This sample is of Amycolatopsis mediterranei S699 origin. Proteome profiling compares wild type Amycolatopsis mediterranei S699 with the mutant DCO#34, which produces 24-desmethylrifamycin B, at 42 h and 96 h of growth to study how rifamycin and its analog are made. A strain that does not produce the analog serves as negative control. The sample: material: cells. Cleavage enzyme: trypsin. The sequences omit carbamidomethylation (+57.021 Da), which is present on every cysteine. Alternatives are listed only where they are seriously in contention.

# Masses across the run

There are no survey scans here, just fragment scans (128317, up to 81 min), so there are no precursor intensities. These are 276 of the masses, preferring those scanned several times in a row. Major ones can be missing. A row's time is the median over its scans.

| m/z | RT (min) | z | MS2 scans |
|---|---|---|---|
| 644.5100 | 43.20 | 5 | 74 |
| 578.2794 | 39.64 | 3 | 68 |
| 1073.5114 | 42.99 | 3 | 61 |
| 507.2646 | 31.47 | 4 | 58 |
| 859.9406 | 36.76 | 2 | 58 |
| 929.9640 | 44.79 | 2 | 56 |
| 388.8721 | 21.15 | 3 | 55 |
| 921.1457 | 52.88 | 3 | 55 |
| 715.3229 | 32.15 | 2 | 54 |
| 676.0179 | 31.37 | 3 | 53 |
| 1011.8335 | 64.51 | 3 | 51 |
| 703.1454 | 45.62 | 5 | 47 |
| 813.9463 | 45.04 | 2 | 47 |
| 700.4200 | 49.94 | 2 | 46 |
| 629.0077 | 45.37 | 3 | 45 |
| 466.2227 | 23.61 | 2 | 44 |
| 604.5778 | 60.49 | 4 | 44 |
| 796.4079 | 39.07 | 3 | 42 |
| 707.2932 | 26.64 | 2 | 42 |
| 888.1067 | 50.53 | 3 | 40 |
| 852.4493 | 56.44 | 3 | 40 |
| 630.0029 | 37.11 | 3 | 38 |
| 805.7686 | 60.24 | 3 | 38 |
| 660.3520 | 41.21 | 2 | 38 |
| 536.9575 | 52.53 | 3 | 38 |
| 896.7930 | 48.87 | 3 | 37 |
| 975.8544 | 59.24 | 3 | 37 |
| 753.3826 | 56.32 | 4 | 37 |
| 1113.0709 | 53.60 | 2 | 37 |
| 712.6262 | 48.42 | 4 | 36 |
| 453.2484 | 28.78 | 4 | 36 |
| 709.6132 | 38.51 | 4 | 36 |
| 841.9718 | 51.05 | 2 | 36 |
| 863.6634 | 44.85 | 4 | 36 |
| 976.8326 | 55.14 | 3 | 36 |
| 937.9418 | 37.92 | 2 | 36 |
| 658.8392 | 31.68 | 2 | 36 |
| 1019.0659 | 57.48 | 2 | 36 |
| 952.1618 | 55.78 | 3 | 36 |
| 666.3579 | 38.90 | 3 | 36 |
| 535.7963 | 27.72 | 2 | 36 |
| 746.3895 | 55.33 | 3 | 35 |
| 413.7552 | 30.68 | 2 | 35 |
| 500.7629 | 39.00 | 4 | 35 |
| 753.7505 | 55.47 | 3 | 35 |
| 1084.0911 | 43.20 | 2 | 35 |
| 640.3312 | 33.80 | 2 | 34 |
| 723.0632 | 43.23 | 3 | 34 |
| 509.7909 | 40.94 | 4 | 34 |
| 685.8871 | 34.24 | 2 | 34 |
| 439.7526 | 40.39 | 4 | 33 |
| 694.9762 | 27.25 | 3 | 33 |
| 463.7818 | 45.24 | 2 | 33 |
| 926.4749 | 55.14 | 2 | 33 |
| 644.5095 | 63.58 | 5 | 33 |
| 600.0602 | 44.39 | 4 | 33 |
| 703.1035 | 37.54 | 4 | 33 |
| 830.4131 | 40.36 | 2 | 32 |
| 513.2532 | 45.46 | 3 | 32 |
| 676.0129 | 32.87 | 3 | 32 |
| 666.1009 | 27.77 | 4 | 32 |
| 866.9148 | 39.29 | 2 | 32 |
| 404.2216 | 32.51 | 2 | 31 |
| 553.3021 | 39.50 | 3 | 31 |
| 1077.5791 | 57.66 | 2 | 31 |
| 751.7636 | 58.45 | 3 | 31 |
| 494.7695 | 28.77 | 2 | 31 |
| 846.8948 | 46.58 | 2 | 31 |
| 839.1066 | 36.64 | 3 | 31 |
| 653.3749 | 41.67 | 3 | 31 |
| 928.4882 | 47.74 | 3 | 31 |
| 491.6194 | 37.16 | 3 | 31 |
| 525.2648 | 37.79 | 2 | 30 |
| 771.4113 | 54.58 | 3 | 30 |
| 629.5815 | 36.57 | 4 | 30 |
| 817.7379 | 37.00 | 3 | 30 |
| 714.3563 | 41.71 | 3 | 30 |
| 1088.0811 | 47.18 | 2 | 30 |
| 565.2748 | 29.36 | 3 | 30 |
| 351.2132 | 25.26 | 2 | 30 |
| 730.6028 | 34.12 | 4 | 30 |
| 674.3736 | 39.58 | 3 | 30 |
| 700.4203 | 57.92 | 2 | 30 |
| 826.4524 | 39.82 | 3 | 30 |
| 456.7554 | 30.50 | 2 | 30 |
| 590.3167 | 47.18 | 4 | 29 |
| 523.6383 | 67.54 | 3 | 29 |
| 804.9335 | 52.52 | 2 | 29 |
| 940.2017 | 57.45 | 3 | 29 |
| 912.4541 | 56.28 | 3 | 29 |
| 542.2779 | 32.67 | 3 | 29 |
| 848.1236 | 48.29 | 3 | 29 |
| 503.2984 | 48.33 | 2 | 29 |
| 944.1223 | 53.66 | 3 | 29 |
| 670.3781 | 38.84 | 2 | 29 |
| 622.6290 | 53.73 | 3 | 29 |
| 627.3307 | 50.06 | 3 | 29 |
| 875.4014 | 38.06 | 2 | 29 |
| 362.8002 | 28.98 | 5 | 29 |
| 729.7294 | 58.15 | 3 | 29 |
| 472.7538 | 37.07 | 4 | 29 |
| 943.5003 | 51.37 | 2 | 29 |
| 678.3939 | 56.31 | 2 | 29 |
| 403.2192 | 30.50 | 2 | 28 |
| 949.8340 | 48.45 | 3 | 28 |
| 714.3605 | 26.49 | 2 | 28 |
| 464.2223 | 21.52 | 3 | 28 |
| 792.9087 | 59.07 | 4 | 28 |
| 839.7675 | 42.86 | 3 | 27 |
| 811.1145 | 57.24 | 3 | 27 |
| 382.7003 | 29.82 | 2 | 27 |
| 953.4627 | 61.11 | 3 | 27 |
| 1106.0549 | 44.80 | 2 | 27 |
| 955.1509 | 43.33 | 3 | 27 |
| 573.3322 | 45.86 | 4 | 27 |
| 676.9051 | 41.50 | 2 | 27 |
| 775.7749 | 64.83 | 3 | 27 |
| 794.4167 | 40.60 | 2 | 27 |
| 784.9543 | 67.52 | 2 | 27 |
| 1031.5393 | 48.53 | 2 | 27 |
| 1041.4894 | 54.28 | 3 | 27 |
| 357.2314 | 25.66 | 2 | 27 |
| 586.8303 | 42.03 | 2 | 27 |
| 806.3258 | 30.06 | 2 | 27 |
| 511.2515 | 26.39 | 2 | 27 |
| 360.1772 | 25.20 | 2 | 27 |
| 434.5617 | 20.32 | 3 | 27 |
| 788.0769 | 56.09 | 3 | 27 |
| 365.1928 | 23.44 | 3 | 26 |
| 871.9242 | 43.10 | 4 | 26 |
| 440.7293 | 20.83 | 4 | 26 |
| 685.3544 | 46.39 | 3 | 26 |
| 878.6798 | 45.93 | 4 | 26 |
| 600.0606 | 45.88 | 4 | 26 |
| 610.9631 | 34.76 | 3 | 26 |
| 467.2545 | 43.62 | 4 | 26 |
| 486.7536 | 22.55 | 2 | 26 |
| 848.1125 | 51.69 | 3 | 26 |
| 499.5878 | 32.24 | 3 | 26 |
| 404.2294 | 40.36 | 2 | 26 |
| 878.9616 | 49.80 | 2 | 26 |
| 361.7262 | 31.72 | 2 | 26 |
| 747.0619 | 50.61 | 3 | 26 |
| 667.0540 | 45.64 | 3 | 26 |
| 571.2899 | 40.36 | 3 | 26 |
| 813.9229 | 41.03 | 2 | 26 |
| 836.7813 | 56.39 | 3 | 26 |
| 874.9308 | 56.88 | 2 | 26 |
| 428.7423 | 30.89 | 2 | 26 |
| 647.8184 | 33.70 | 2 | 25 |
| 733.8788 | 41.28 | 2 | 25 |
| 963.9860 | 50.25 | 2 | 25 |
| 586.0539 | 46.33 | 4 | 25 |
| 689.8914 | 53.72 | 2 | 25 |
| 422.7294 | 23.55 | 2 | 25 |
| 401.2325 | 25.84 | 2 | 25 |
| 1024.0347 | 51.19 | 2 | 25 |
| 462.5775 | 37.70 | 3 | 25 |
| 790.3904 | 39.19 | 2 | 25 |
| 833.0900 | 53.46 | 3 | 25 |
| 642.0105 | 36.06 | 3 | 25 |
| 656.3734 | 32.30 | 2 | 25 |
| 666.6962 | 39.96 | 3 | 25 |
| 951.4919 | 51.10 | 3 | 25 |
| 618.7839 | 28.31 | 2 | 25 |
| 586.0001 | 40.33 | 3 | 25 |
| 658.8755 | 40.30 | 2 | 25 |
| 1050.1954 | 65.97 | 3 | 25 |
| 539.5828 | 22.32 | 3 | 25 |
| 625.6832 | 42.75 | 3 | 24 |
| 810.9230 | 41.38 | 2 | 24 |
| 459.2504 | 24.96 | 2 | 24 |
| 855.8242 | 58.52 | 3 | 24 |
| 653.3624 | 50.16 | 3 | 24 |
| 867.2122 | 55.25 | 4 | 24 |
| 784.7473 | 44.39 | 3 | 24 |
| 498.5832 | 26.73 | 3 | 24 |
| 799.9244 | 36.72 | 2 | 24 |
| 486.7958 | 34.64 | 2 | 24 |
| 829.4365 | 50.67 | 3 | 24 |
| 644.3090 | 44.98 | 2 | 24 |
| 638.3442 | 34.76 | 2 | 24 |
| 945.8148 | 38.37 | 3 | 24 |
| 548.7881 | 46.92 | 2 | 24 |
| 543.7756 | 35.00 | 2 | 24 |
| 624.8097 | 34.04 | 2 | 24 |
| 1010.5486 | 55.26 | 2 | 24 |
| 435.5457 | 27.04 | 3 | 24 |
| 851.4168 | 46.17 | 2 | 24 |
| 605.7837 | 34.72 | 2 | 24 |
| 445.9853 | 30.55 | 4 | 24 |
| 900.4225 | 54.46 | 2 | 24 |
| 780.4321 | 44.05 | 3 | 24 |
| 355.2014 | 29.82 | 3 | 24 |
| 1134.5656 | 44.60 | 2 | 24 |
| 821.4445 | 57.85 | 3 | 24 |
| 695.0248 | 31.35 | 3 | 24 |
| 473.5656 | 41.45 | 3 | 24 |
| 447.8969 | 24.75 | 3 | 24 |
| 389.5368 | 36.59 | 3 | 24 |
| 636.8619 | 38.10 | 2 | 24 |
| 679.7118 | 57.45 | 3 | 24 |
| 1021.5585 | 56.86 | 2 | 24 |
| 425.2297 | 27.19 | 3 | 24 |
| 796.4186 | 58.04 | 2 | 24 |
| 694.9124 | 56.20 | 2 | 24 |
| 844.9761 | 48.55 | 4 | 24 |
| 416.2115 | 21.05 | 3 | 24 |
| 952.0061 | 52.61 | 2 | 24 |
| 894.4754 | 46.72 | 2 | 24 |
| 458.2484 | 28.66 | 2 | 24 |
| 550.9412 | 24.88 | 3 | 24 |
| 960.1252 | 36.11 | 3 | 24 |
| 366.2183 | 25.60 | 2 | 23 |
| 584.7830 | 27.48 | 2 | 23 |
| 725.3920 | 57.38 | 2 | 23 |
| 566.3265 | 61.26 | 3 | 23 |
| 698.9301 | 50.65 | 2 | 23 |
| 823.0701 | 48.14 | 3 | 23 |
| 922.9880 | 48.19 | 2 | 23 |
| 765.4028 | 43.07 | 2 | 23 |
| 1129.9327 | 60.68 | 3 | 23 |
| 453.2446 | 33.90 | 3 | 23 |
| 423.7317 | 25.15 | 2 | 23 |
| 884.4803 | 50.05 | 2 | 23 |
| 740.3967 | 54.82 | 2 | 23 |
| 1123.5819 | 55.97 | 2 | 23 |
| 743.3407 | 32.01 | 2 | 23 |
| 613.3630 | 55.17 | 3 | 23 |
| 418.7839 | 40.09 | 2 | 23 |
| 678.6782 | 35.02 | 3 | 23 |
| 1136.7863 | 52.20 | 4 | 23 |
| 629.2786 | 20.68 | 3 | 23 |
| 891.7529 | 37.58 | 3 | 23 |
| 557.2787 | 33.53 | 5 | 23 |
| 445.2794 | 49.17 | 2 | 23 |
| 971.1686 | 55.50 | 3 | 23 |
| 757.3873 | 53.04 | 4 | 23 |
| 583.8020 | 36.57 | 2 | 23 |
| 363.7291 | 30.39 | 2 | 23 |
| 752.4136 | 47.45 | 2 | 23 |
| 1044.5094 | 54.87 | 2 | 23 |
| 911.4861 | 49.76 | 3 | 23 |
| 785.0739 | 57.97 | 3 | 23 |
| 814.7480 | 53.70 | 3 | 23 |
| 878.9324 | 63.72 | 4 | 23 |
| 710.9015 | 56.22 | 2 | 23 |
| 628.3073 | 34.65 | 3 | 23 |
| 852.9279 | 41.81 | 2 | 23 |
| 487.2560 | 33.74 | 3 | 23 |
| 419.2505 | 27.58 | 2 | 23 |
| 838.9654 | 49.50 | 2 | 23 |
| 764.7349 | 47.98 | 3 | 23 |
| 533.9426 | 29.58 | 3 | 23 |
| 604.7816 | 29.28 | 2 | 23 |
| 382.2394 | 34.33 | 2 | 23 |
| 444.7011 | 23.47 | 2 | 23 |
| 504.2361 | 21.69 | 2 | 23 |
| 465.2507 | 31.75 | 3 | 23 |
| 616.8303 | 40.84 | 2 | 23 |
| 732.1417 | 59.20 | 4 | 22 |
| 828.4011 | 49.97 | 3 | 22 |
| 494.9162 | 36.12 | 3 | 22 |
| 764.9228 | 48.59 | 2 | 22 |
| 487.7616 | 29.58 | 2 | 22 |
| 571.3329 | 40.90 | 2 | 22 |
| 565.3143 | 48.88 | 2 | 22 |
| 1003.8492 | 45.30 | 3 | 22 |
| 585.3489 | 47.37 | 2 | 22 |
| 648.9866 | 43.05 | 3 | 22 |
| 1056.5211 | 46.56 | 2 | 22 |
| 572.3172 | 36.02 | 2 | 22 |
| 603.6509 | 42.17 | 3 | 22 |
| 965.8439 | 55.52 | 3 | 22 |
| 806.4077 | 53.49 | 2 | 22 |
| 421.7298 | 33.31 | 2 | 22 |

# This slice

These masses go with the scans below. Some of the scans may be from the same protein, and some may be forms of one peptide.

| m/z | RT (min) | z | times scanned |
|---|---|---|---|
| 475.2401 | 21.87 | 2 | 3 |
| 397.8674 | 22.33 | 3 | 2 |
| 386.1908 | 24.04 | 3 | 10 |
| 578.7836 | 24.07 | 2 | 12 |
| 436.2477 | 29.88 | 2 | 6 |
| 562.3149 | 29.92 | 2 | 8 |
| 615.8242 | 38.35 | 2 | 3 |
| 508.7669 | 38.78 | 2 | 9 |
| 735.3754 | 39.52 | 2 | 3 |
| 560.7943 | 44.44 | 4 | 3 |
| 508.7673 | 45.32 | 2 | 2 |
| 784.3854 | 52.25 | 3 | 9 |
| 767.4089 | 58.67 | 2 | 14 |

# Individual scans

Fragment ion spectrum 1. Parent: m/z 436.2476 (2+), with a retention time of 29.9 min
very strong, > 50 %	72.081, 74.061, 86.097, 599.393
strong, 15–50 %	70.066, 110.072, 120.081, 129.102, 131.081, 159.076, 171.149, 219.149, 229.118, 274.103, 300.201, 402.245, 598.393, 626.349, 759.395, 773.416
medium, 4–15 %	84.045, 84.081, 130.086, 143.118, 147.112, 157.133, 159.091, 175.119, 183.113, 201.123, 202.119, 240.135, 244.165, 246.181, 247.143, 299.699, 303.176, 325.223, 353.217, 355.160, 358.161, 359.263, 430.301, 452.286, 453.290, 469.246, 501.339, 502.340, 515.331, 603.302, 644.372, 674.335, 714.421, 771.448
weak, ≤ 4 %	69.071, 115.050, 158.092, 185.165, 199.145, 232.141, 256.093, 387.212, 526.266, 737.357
Marked peaks:
imm. P	70.07
imm. V	72.08
a1	74.06
imm. K-NH3	84.08
imm. L/I	86.10
y1-H2O	129.10
y1-NH3	130.09
a2	131.08
y1	147.11
b2	159.08
int(PAA)	240.14
y2	246.18
b3-H2O	256.09
b3	274.10
y6++	299.70
int(PAAL)	353.22
int(DPAA)	355.16
y3	359.26
y4	430.30
int(PAALV)	452.29
y5	501.34
y6	598.39
Match: TGDPAALVK [almost certain, 99%]
Probable second peptide in the scan: IDEIVAGR, 2+, precursor 436.74. Ions: y1 175.12, b2 229.12, y2 232.14, y3 303.18, b3 358.16, y4 402.25, y5 515.33, y6 644.37, y7 759.40

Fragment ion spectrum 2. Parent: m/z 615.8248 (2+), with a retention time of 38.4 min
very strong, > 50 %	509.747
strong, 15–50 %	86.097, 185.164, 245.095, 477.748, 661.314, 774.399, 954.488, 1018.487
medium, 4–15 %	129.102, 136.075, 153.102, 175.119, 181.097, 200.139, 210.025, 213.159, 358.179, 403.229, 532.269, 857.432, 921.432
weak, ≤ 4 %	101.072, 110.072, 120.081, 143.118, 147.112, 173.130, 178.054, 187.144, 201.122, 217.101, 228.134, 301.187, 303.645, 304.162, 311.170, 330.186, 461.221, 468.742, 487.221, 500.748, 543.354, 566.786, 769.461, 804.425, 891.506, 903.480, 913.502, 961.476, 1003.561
Marked peaks:
imm. L/I	86.10
y1	175.12
a2	185.16
b2	213.16
int(PM(ox)-CO)	217.10
int(PM(ox))	245.10
y2	304.16
int(LPM(ox))	358.18
y3	403.23
y7++	461.22
y8-CH4SO++	477.75
int(PM(ox)IE)	487.22
y8++	509.75
y4	532.27
y5	661.31
y6	774.40
y7-CH4SO	857.43
y7	921.43
y8-CH4SO	954.49
y8	1018.49
Match: VLPM(ox)IEEVER [almost certain, 99%]

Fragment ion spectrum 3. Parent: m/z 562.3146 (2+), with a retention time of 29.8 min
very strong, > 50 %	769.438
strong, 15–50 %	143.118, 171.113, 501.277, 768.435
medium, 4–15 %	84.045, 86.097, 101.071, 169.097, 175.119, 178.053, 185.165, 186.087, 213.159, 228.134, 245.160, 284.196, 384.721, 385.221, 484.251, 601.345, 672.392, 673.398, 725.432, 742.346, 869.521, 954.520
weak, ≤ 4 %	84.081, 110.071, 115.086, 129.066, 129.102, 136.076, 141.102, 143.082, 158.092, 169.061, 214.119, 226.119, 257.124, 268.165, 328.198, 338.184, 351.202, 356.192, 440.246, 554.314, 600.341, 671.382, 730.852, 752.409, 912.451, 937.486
Marked peaks:
imm. Q-NH3	84.05
imm. L/I	86.10
imm. Q	101.07
int(PA-CO)	141.10
a2	143.12
y1-NH3	158.09
int(PA)	169.10
b2	171.11
y1	175.12
int(GQ)	186.09
int(QP)	226.12
b3	228.13
int(PAV)	268.17
a4	328.20
b4-H2O	338.18
b4	356.19
y7++	384.72
y4-NH3	484.25
y4	501.28
y5	600.34
y6	671.38
y7	768.44
Match: GIGQPAVPQTR [almost certain, 99%]

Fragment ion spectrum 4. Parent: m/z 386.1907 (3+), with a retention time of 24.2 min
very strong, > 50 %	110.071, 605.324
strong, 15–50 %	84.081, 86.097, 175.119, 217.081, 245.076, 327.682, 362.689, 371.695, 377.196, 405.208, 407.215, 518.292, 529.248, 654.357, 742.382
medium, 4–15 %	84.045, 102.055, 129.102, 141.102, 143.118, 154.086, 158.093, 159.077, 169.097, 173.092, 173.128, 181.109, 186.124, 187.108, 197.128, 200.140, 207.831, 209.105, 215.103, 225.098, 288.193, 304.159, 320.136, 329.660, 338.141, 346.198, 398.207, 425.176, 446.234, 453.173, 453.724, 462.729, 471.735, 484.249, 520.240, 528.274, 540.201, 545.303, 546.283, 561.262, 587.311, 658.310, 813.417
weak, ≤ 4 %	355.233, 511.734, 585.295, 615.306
Marked peaks:
imm. E-H2O	84.05
imm. L/I	86.10
imm. E	102.06
imm. H	110.07
y1-NH3	158.09
y1	175.12
int(AH-CO)	181.11
a2	187.11
int(AH)	209.11
b2	215.10
int(DE-CO)	217.08
int(HS)	225.10
int(DE)	245.08
y2	304.16
b6++	320.14
y6-H2O++	362.69
y6++	371.70
y7-H2O++	398.21
y3	405.21
y7++	407.22
int(EAHS)	425.18
int(DEAH)	453.17
y8-H2O++	462.73
y8++	471.74
y4	518.29
y9-H2O++	520.24
y9++	529.25
y5-H2O	587.31
y5	605.32
y6	742.38
y7	813.42
Match: VDEAHSITER [almost certain, 99%]

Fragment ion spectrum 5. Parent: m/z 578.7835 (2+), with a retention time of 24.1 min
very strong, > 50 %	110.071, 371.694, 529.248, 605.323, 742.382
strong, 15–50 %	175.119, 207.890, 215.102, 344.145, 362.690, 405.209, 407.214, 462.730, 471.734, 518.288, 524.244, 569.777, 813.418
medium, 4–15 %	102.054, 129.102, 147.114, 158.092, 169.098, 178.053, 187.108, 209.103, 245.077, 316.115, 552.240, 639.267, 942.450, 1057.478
Same neutral mass as scan 4, at another charge and at about the same time. The peaks in common include that scan's y4, y5, y6, y6++, y7, y7++, y8++ and y9++.
Marked peaks:
imm. E	102.05
imm. H	110.07
y1-NH3	158.09
y1	175.12
a2	187.11
int(AH)	209.10
b2	215.10
int(DE)	245.08
int(DEA)	316.12
b3	344.15
y6-H2O++	362.69
y6++	371.69
y3	405.21
y7++	407.21
y8-H2O++	462.73
y8++	471.73
y4	518.29
a5	524.24
y9++	529.25
b5	552.24
precursor-H2O++	569.78
y5	605.32
b6	639.27
y6	742.38
y7	813.42
y9	1057.48
Match: VDEAHSITER [almost certain, 99%]

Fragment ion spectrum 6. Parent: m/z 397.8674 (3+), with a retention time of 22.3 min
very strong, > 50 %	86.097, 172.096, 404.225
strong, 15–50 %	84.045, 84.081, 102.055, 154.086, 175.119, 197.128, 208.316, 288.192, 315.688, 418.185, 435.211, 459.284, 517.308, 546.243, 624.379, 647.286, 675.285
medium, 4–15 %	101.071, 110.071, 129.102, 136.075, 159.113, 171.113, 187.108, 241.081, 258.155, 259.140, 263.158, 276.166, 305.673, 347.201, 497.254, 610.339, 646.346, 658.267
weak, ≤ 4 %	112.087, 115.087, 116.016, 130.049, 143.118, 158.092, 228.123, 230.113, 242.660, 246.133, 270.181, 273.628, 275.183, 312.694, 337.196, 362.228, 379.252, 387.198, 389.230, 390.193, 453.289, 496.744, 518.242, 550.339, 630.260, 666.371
Marked peaks:
imm. E-H2O	84.05
imm. L/I	86.10
imm. Q	101.07
imm. E	102.06
imm. R-NH3	112.09
int(LG-CO)	143.12
y1-NH3	158.09
int(LG)	171.11
y1	175.12
int(GAT)	230.11
b2	258.16
y2-NH3	259.14
b4++	273.63
y2	276.17
y3	347.20
y4-NH3	387.20
a3	390.19
y4	404.23
b3	418.19
y5	517.31
y9++	518.24
b4	546.24
y6	646.35
a5	647.29
b5-NH3	658.27
b5	675.29
Match: RTCQELGATR [almost certain, 99%]

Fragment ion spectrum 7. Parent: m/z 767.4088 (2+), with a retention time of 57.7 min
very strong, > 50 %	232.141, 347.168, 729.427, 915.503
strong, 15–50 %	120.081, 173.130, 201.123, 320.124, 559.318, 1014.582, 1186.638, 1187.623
Marked peaks:
imm. F	120.08
a2	173.13
b2	201.12
y2	232.14
int(FGD)	320.12
y3	347.17
y5	559.32
y7	729.43
y8	915.50
y9	1014.58
y11	1186.64
b11	1187.62
Match: VTFGDVWGLLVDGR [almost certain, 99%]

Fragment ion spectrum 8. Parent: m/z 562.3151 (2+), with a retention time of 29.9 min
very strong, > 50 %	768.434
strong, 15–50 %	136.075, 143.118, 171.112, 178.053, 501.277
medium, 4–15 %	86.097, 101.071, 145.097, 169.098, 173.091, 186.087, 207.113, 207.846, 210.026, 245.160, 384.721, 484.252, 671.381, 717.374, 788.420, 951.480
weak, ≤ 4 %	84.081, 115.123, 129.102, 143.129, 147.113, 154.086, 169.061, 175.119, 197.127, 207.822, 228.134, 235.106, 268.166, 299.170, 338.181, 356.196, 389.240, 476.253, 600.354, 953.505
The same precursor as scan 3 and at about the same time. The peaks in common include that scan's b2, b3, b4, y1, y4, y6, y7 and y7++.
Marked peaks:
imm. L/I	86.10
imm. Q	101.07
a2	143.12
int(PA)	169.10
b2	171.11
y1	175.12
int(GQ)	186.09
int(VP)	197.13
b3	228.13
int(PAV)	268.17
int(IGQ)	299.17
b4-H2O	338.18
b4	356.20
y7++	384.72
y4-NH3	484.25
y4	501.28
y6	671.38
y7	768.43
Match: GIGQPAVPQTR [almost certain, 99%]

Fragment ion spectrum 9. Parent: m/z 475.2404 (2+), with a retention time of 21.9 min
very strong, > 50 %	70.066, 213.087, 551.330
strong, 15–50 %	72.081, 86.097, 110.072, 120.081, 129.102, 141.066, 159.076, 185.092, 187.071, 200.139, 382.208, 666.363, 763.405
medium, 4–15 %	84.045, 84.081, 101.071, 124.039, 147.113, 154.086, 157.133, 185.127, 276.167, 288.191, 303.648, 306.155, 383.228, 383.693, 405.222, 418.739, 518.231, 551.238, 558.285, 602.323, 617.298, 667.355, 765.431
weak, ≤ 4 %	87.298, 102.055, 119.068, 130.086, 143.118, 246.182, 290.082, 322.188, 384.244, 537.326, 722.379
Marked peaks:
imm. P	70.07
imm. V	72.08
imm. E-H2O	84.05
imm. K-NH3	84.08
imm. E	102.06
imm. H	110.07
y1-H2O	129.10
y1-NH3	130.09
y1	147.11
a2	159.08
int(PD-CO)	185.09
b2	187.07
int(PD)	213.09
y2	246.18
y5++	276.17
int(PAH)	306.16
y7++	382.21
int(PAHV)	405.22
int(PDPAH)	518.23
y5	551.33
y6	666.36
y7	763.41
Match: GEPDPAHVK [almost certain, 99%]

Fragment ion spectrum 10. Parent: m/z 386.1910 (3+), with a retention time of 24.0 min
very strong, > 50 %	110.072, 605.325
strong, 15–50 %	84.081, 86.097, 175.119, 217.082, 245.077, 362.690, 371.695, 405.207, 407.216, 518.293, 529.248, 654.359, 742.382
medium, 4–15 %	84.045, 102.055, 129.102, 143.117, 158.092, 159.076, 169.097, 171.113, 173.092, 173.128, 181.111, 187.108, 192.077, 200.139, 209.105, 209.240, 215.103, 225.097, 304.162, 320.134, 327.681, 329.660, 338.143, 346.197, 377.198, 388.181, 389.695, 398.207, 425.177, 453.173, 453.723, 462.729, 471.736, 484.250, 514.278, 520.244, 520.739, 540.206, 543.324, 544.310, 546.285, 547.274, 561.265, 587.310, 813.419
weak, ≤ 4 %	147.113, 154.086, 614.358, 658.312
Same precursor as scan 4 and at about the same time. The peaks in common include scan 4's y4, y5, y6, y6++, y7, y7++, y8++ and y9++.
Marked peaks:
imm. E-H2O	84.05
imm. L/I	86.10
imm. E	102.06
imm. H	110.07
y1-NH3	158.09
y1	175.12
a2	187.11
int(AH)	209.11
b2	215.10
int(DE-CO)	217.08
int(HS)	225.10
int(DE)	245.08
y2	304.16
int(EAH-H2O)	320.13
int(EAH)	338.14
y6-H2O++	362.69
y6++	371.70
y3-NH3	388.18
y7-H2O++	398.21
y3	405.21
y7++	407.22
int(EAHS)	425.18
int(DEAH)	453.17
y8-H2O++	462.73
y8++	471.74
y4	518.29
y9-H2O++	520.24
y9-NH3++	520.74
y9++	529.25
y5-H2O	587.31
y5	605.33
y6	742.38
y7	813.42
Match: VDEAHSITER [almost certain, 99%]

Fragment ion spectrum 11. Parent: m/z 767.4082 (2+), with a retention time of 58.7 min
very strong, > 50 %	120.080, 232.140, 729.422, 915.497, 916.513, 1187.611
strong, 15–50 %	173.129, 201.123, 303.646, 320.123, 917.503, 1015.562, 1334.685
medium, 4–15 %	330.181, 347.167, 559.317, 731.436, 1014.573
The same precursor as scan 7. Shared peaks include that scan's b2, y2, y3, y5, y7, y8 and y9.
Marked peaks:
imm. F	120.08
a2	173.13
b2	201.12
y2	232.14
int(FGD)	320.12
b3-H2O	330.18
y3	347.17
y5	559.32
y7	729.42
y8	915.50
y9	1014.57
Match: VTFGDVWGLLVDGR [almost certain, 99%]

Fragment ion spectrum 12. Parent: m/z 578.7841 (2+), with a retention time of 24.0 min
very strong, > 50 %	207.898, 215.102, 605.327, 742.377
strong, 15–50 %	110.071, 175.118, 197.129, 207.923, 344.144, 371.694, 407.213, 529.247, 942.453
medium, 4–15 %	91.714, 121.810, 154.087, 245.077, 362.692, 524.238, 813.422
The same precursor as scan 5 and at about the same time. The peaks in common include scan 5's b3, y1, y5, y6, y6++, y7, y7++ and y9++.
Marked peaks:
imm. H	110.07
y1	175.12
b2	215.10
int(DE)	245.08
b3	344.14
y6-H2O++	362.69
y6++	371.69
y7++	407.21
y9++	529.25
y5	605.33
y6	742.38
y7	813.42
y8	942.45
Match: VDEAHSITER [almost certain, 99%]

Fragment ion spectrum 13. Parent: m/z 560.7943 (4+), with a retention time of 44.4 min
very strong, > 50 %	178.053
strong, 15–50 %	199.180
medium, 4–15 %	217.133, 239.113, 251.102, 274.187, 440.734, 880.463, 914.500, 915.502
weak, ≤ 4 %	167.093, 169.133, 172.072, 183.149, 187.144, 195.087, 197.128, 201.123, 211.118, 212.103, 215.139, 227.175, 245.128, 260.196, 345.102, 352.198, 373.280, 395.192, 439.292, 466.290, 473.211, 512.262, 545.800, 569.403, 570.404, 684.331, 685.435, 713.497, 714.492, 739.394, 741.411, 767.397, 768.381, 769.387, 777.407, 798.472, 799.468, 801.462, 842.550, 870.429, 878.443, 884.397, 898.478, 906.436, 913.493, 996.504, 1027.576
Marked peaks:
y2	274.19
y8++	440.73
b5	512.26
y10++	545.80
y6	684.33
b8	777.41
y8	880.46
b9	906.44
Match: FGHGLPPAEPFPLPVHTGDVR [highly likely, 90%]

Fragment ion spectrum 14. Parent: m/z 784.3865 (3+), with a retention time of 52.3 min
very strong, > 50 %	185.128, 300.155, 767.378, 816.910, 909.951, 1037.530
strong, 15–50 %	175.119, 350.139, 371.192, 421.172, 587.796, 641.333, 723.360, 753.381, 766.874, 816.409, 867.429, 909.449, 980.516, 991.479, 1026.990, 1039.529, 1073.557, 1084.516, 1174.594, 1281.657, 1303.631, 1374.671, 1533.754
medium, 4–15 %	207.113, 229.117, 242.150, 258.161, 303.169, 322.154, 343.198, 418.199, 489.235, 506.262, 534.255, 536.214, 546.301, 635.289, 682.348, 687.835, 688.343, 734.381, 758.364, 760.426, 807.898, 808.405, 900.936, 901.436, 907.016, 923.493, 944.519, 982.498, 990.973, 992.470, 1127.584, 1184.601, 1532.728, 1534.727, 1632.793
Marked peaks:
y1	175.12
b2	185.13
int(LD)	229.12
b3	300.16
a4	343.20
b4	371.19
a5	506.26
b5	534.26
int(DAYW)	536.21
y11++	587.80
y6	682.35
y13++	687.84
y14++	723.36
y7	753.38
y15-NH3++	758.36
y15++	766.87
y16-NH3++	807.90
y16-NH3++ 13C	808.41
y16++	816.41
y16++ 13C	816.91
y8	867.43
y17-NH3++	900.94
y17++	909.45
y17++ 13C	909.95
y9	980.52
y18++	990.97
y10	1037.53
y11	1174.59
y12	1303.63
y13	1374.67
y15	1532.73
Match: ALDAYWVSAAEHGLNASTFTAR [almost certain, 99%]

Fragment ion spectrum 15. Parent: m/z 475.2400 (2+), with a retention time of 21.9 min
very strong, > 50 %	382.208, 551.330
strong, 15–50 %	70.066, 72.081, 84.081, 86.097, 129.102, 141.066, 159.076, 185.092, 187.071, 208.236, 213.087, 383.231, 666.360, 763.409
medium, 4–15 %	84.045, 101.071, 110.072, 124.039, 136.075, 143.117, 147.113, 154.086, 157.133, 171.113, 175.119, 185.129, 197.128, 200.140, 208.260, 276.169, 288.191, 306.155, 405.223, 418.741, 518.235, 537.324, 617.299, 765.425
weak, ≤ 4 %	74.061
Same precursor as scan 9 and at about the same time. Shared peaks include scan 9's b2, y1, y5, y5++, y6, y7 and y7++.
Marked peaks:
imm. P	70.07
imm. V	72.08
imm. E-H2O	84.05
imm. K-NH3	84.08
imm. H	110.07
y1-H2O	129.10
y1	147.11
a2	159.08
int(PD-CO)	185.09
b2	187.07
int(PD)	213.09
y5++	276.17
int(PAH)	306.16
y7++	382.21
int(PAHV)	405.22
int(PDPAH)	518.24
y5	551.33
y6	666.36
y7	763.41
Match: GEPDPAHVK [highly likely, 95%]

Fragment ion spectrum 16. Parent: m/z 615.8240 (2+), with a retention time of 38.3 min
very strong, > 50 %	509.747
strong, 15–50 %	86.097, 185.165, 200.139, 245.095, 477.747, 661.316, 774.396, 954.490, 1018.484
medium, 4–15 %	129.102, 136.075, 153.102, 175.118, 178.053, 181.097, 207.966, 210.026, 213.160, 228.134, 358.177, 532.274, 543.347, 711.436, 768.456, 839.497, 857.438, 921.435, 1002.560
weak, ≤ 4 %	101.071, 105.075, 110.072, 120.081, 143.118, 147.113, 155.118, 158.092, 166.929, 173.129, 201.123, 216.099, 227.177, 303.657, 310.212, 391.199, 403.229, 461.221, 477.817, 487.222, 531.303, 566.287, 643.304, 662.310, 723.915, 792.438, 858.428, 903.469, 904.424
The same precursor as scan 2 and at about the same time. Recurring here: scan 2's y3, y4, y5, y6, y7, y7++, y8 and y8++.
Marked peaks:
imm. L/I	86.10
y1-NH3	158.09
y1	175.12
a2	185.17
b2	213.16
int(PM(ox))	245.10
b3	310.21
int(LPM(ox))	358.18
y3	403.23
y7++	461.22
y8-CH4SO++	477.75
int(PM(ox)IE)	487.22
y8++	509.75
y4	532.27
y9++	566.29
y5-H2O	643.30
y5	661.32
y6	774.40
y7-CH4SO	857.44
y7	921.44
y8-CH4SO	954.49
y8	1018.48
Match: VLPM(ox)IEEVER [almost certain, 99%]

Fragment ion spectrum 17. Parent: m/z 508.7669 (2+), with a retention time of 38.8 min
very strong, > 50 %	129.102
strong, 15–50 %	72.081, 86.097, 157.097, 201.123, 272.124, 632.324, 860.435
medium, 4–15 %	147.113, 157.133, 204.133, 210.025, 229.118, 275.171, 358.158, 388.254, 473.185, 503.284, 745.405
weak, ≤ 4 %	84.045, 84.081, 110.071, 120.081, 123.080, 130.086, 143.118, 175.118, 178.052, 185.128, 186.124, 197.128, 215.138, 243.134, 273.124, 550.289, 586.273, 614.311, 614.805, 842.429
Marked peaks:
imm. V	72.08
imm. E-H2O	84.05
imm. K-NH3	84.08
imm. L/I	86.10
a2	129.10
y1-NH3	130.09
y1	147.11
b2	157.10
int(LA-CO)	157.13
int(LA)	185.13
y2-H2O	186.12
int(DI-CO)	201.12
y2	204.13
int(IE-CO)	215.14
int(DI)	229.12
int(IE)	243.13
b3	272.12
y3	275.17
int(DIE)	358.16
y4	388.25
int(DIED)	473.19
y5	503.28
y6-H2O	614.31
y6	632.32
y7	745.41
y8-H2O	842.43
y8	860.44
Match: GVDIEDLAGK [almost certain, 99%]

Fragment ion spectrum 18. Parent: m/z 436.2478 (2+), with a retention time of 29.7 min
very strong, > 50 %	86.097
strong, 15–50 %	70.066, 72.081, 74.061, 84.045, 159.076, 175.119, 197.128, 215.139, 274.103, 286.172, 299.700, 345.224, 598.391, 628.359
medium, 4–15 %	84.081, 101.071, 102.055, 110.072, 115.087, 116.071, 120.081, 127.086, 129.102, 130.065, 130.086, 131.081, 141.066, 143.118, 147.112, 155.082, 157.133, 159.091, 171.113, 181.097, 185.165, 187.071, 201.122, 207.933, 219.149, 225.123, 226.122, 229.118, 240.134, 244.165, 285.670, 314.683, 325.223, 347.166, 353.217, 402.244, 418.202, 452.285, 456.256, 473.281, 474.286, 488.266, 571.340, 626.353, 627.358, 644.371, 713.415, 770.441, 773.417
Same precursor as scan 1 and at about the same time. The peaks in common include scan 1's b2, b3, y1, y6 and y6++.
Marked peaks:
imm. P	70.07
imm. V	72.08
a1	74.06
imm. K-NH3	84.08
imm. L/I	86.10
y1-H2O	129.10
y1-NH3	130.09
a2	131.08
b2-H2O	141.07
y1	147.11
b2	159.08
int(PAA)	240.13
b3	274.10
y6++	299.70
int(PAAL)	353.22
int(PAALV)	452.29
y6	598.39
y7	713.42
y8	770.44
Match: TGDPAALVK [almost certain, 99%]

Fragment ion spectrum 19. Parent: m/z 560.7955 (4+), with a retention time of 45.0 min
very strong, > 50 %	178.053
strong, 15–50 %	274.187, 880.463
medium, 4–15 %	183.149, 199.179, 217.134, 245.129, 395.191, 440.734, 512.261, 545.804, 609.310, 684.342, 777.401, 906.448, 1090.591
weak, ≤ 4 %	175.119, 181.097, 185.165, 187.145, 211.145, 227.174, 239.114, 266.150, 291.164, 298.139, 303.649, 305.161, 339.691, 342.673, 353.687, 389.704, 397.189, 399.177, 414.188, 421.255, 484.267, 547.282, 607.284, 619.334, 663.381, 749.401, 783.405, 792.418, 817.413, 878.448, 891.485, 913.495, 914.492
Same precursor as scan 13. Recurring here: that scan's b5, b8, b9, y2, y6, y8, y8++ and y10++.
Marked peaks:
y1	175.12
int(PPA)	266.15
y2	274.19
int(PAE)	298.14
b6++	305.16
y6++	342.67
b7++	353.69
int(PPAE)	395.19
b4	399.18
y8++	440.73
a5	484.27
b5	512.26
y10++	545.80
y5	547.28
int(PVHTGD)	607.28
b6	609.31
y11++	619.33
y6	684.34
b8	777.40
y7	783.41
a9	878.45
y8	880.46
b9	906.45
y10	1090.59
Match: FGHGLPPAEPFPLPVHTGDVR [almost certain, 99%]

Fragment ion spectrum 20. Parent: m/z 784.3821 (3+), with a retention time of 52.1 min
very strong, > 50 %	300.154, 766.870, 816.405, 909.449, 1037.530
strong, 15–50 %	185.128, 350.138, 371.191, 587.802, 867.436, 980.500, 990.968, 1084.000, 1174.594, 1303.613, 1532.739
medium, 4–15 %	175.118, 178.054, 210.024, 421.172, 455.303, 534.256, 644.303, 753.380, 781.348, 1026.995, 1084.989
Same precursor as scan 14 and at about the same time. Recurring here: scan 14's y11, y11++, y12, y15, y15++, y16++, y17++ and y18++.
Marked peaks:
y1	175.12
b2	185.13
b3	300.15
b4	371.19
b5	534.26
y11++	587.80
y7	753.38
y15++	766.87
y16++	816.41
y8	867.44
y17++	909.45
y9	980.50
y18++	990.97
y10	1037.53
y20++	1084.00
y11	1174.59
y12	1303.61
y15	1532.74
Match: ALDAYWVSAAEHGLNASTFTAR [almost certain, 99%]

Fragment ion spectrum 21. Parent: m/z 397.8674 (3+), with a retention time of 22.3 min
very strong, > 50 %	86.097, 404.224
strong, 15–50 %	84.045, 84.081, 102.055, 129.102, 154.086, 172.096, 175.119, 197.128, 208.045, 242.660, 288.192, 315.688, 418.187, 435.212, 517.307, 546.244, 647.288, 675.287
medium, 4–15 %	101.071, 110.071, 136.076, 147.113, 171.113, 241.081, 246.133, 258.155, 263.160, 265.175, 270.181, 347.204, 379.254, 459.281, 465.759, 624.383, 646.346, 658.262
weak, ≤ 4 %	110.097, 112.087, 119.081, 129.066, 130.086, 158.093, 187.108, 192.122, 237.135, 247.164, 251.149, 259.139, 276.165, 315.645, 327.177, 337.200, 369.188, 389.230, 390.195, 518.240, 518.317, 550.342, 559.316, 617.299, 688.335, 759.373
The same precursor as scan 6 and at about the same time. Recurring here: scan 6's b5, y1, y2, y3, y4, y5, y6 and y9++.
Marked peaks:
imm. E-H2O	84.05
imm. L/I	86.10
imm. Q	101.07
imm. E	102.06
imm. R-NH3	112.09
int(GA)	129.07
y1-NH3	158.09
int(LG)	171.11
y1	175.12
b2	258.16
y2-NH3	259.14
y2	276.17
y3	347.20
a3	390.20
y4	404.22
b3	418.19
y5	517.31
y9++	518.24
b4	546.24
y6	646.35
a5	647.29
b5-NH3	658.26
b5	675.29
Match: RTCQELGATR [almost certain, 99%]

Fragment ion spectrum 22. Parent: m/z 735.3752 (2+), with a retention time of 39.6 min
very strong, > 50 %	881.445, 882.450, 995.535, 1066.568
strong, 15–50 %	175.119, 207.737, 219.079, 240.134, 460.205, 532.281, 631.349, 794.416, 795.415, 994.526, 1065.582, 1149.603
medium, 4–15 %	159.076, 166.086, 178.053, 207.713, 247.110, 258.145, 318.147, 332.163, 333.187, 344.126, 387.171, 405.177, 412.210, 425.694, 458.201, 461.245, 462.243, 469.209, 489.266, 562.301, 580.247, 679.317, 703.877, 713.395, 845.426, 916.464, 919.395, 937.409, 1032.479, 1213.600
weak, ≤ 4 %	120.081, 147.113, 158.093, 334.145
Marked peaks:
y1-NH3	158.09
b2	159.08
y1	175.12
b3-H2O	240.13
b3	258.15
int(VM(ox)A)	318.15
int(M(ox)AL)	332.16
y3	333.19
b4-H2O	387.17
b4	405.18
b5-H2O	458.20
y4	461.25
y5	532.28
y6	631.35
y7	794.42
y8	881.45
y9	994.53
Match: ASVM(ox)ALSYVAQSAR [almost certain, 99%]

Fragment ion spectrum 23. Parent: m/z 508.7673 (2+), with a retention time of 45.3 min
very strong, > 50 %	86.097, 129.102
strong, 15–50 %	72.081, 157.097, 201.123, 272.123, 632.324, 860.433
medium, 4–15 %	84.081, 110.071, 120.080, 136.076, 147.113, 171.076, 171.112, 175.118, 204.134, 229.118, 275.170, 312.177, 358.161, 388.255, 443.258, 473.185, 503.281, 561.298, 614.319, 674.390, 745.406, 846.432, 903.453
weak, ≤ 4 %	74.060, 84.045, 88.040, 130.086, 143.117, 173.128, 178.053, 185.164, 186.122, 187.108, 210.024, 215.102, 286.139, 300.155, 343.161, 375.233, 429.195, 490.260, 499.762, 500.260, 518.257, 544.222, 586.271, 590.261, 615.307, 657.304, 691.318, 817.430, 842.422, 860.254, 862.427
The same precursor as scan 17, but 7 min later. The peaks in common include scan 17's y1, y2, y3, y4, y5, y6, y7 and y8.
Marked peaks:
imm. V	72.08
imm. E-H2O	84.05
imm. K-NH3	84.08
imm. L/I	86.10
imm. D	88.04
a2	129.10
y1-NH3	130.09
y1	147.11
b2	157.10
y2-H2O	186.12
y2-NH3	187.11
int(DI-CO)	201.12
y2	204.13
int(VD)	215.10
int(DI)	229.12
b3	272.12
y3	275.17
int(DLA)	300.16
int(DIE)	358.16
y4	388.26
int(EDLA)	429.20
int(DIED)	473.19
precursor-H2O++	499.76
precursor-H2O++ 13C	500.26
y5	503.28
y6-H2O	614.32
y6	632.32
y7	745.41
y8-H2O	842.42
y8	860.43
Match: GVDIEDLAGK [almost certain, 99%]

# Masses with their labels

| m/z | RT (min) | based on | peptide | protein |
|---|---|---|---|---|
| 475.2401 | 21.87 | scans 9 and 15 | GEPDPAHVK | citrate synthase (unknown stereospecificity) (A0A9R0UDN2) |
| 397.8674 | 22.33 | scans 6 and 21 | RTCQELGATR | citrate synthase (unknown stereospecificity) (A0A9R0UDN2) |
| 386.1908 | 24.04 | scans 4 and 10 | VDEAHSITER | citrate synthase (unknown stereospecificity) (A0A9R0UDN2) |
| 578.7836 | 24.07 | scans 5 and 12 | VDEAHSITER | citrate synthase (unknown stereospecificity) (A0A9R0UDN2) |
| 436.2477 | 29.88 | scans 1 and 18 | TGDPAALVK | citrate synthase (unknown stereospecificity) (A0A9R0UDN2) |
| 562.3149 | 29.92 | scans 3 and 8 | GIGQPAVPQTR | citrate synthase (unknown stereospecificity) (A0A9R0UDN2) |
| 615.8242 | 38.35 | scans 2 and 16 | VLPM(ox)IEEVER | citrate synthase (unknown stereospecificity) (A0A9R0UDN2) |
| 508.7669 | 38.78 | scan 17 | GVDIEDLAGK | citrate synthase (unknown stereospecificity) (A0A9R0UDN2) |
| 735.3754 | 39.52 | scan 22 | ASVM(ox)ALSYVAQSAR | citrate synthase (unknown stereospecificity) (A0A9R0UDN2) |
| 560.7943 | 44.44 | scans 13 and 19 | FGHGLPPAEPFPLPVHTGDVR | citrate synthase (unknown stereospecificity) (A0A9R0UDN2) |
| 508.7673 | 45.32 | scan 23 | GVDIEDLAGK | citrate synthase (unknown stereospecificity) (A0A9R0UDN2) |
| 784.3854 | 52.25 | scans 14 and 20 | ALDAYWVSAAEHGLNASTFTAR | citrate synthase (unknown stereospecificity) (A0A9R0UDN2) |
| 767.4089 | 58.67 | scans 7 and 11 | VTFGDVWGLLVDGR | citrate synthase (unknown stereospecificity) (A0A9R0UDN2) |

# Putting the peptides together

- Scans 1, 2, 3, 4, 5, 6, 7, 8, 9, 10, 11, 12, 13, 14, 15, 16, 17, 18, 19, 20, 21, 22 and 23: 11 peptides of citrate synthase (unknown stereospecificity) (RAM_43385, A0A9R0UDN2). These scans cover residues 47-91, 125-159, 166-196, 228-246 and 275-284 of its 382 residues.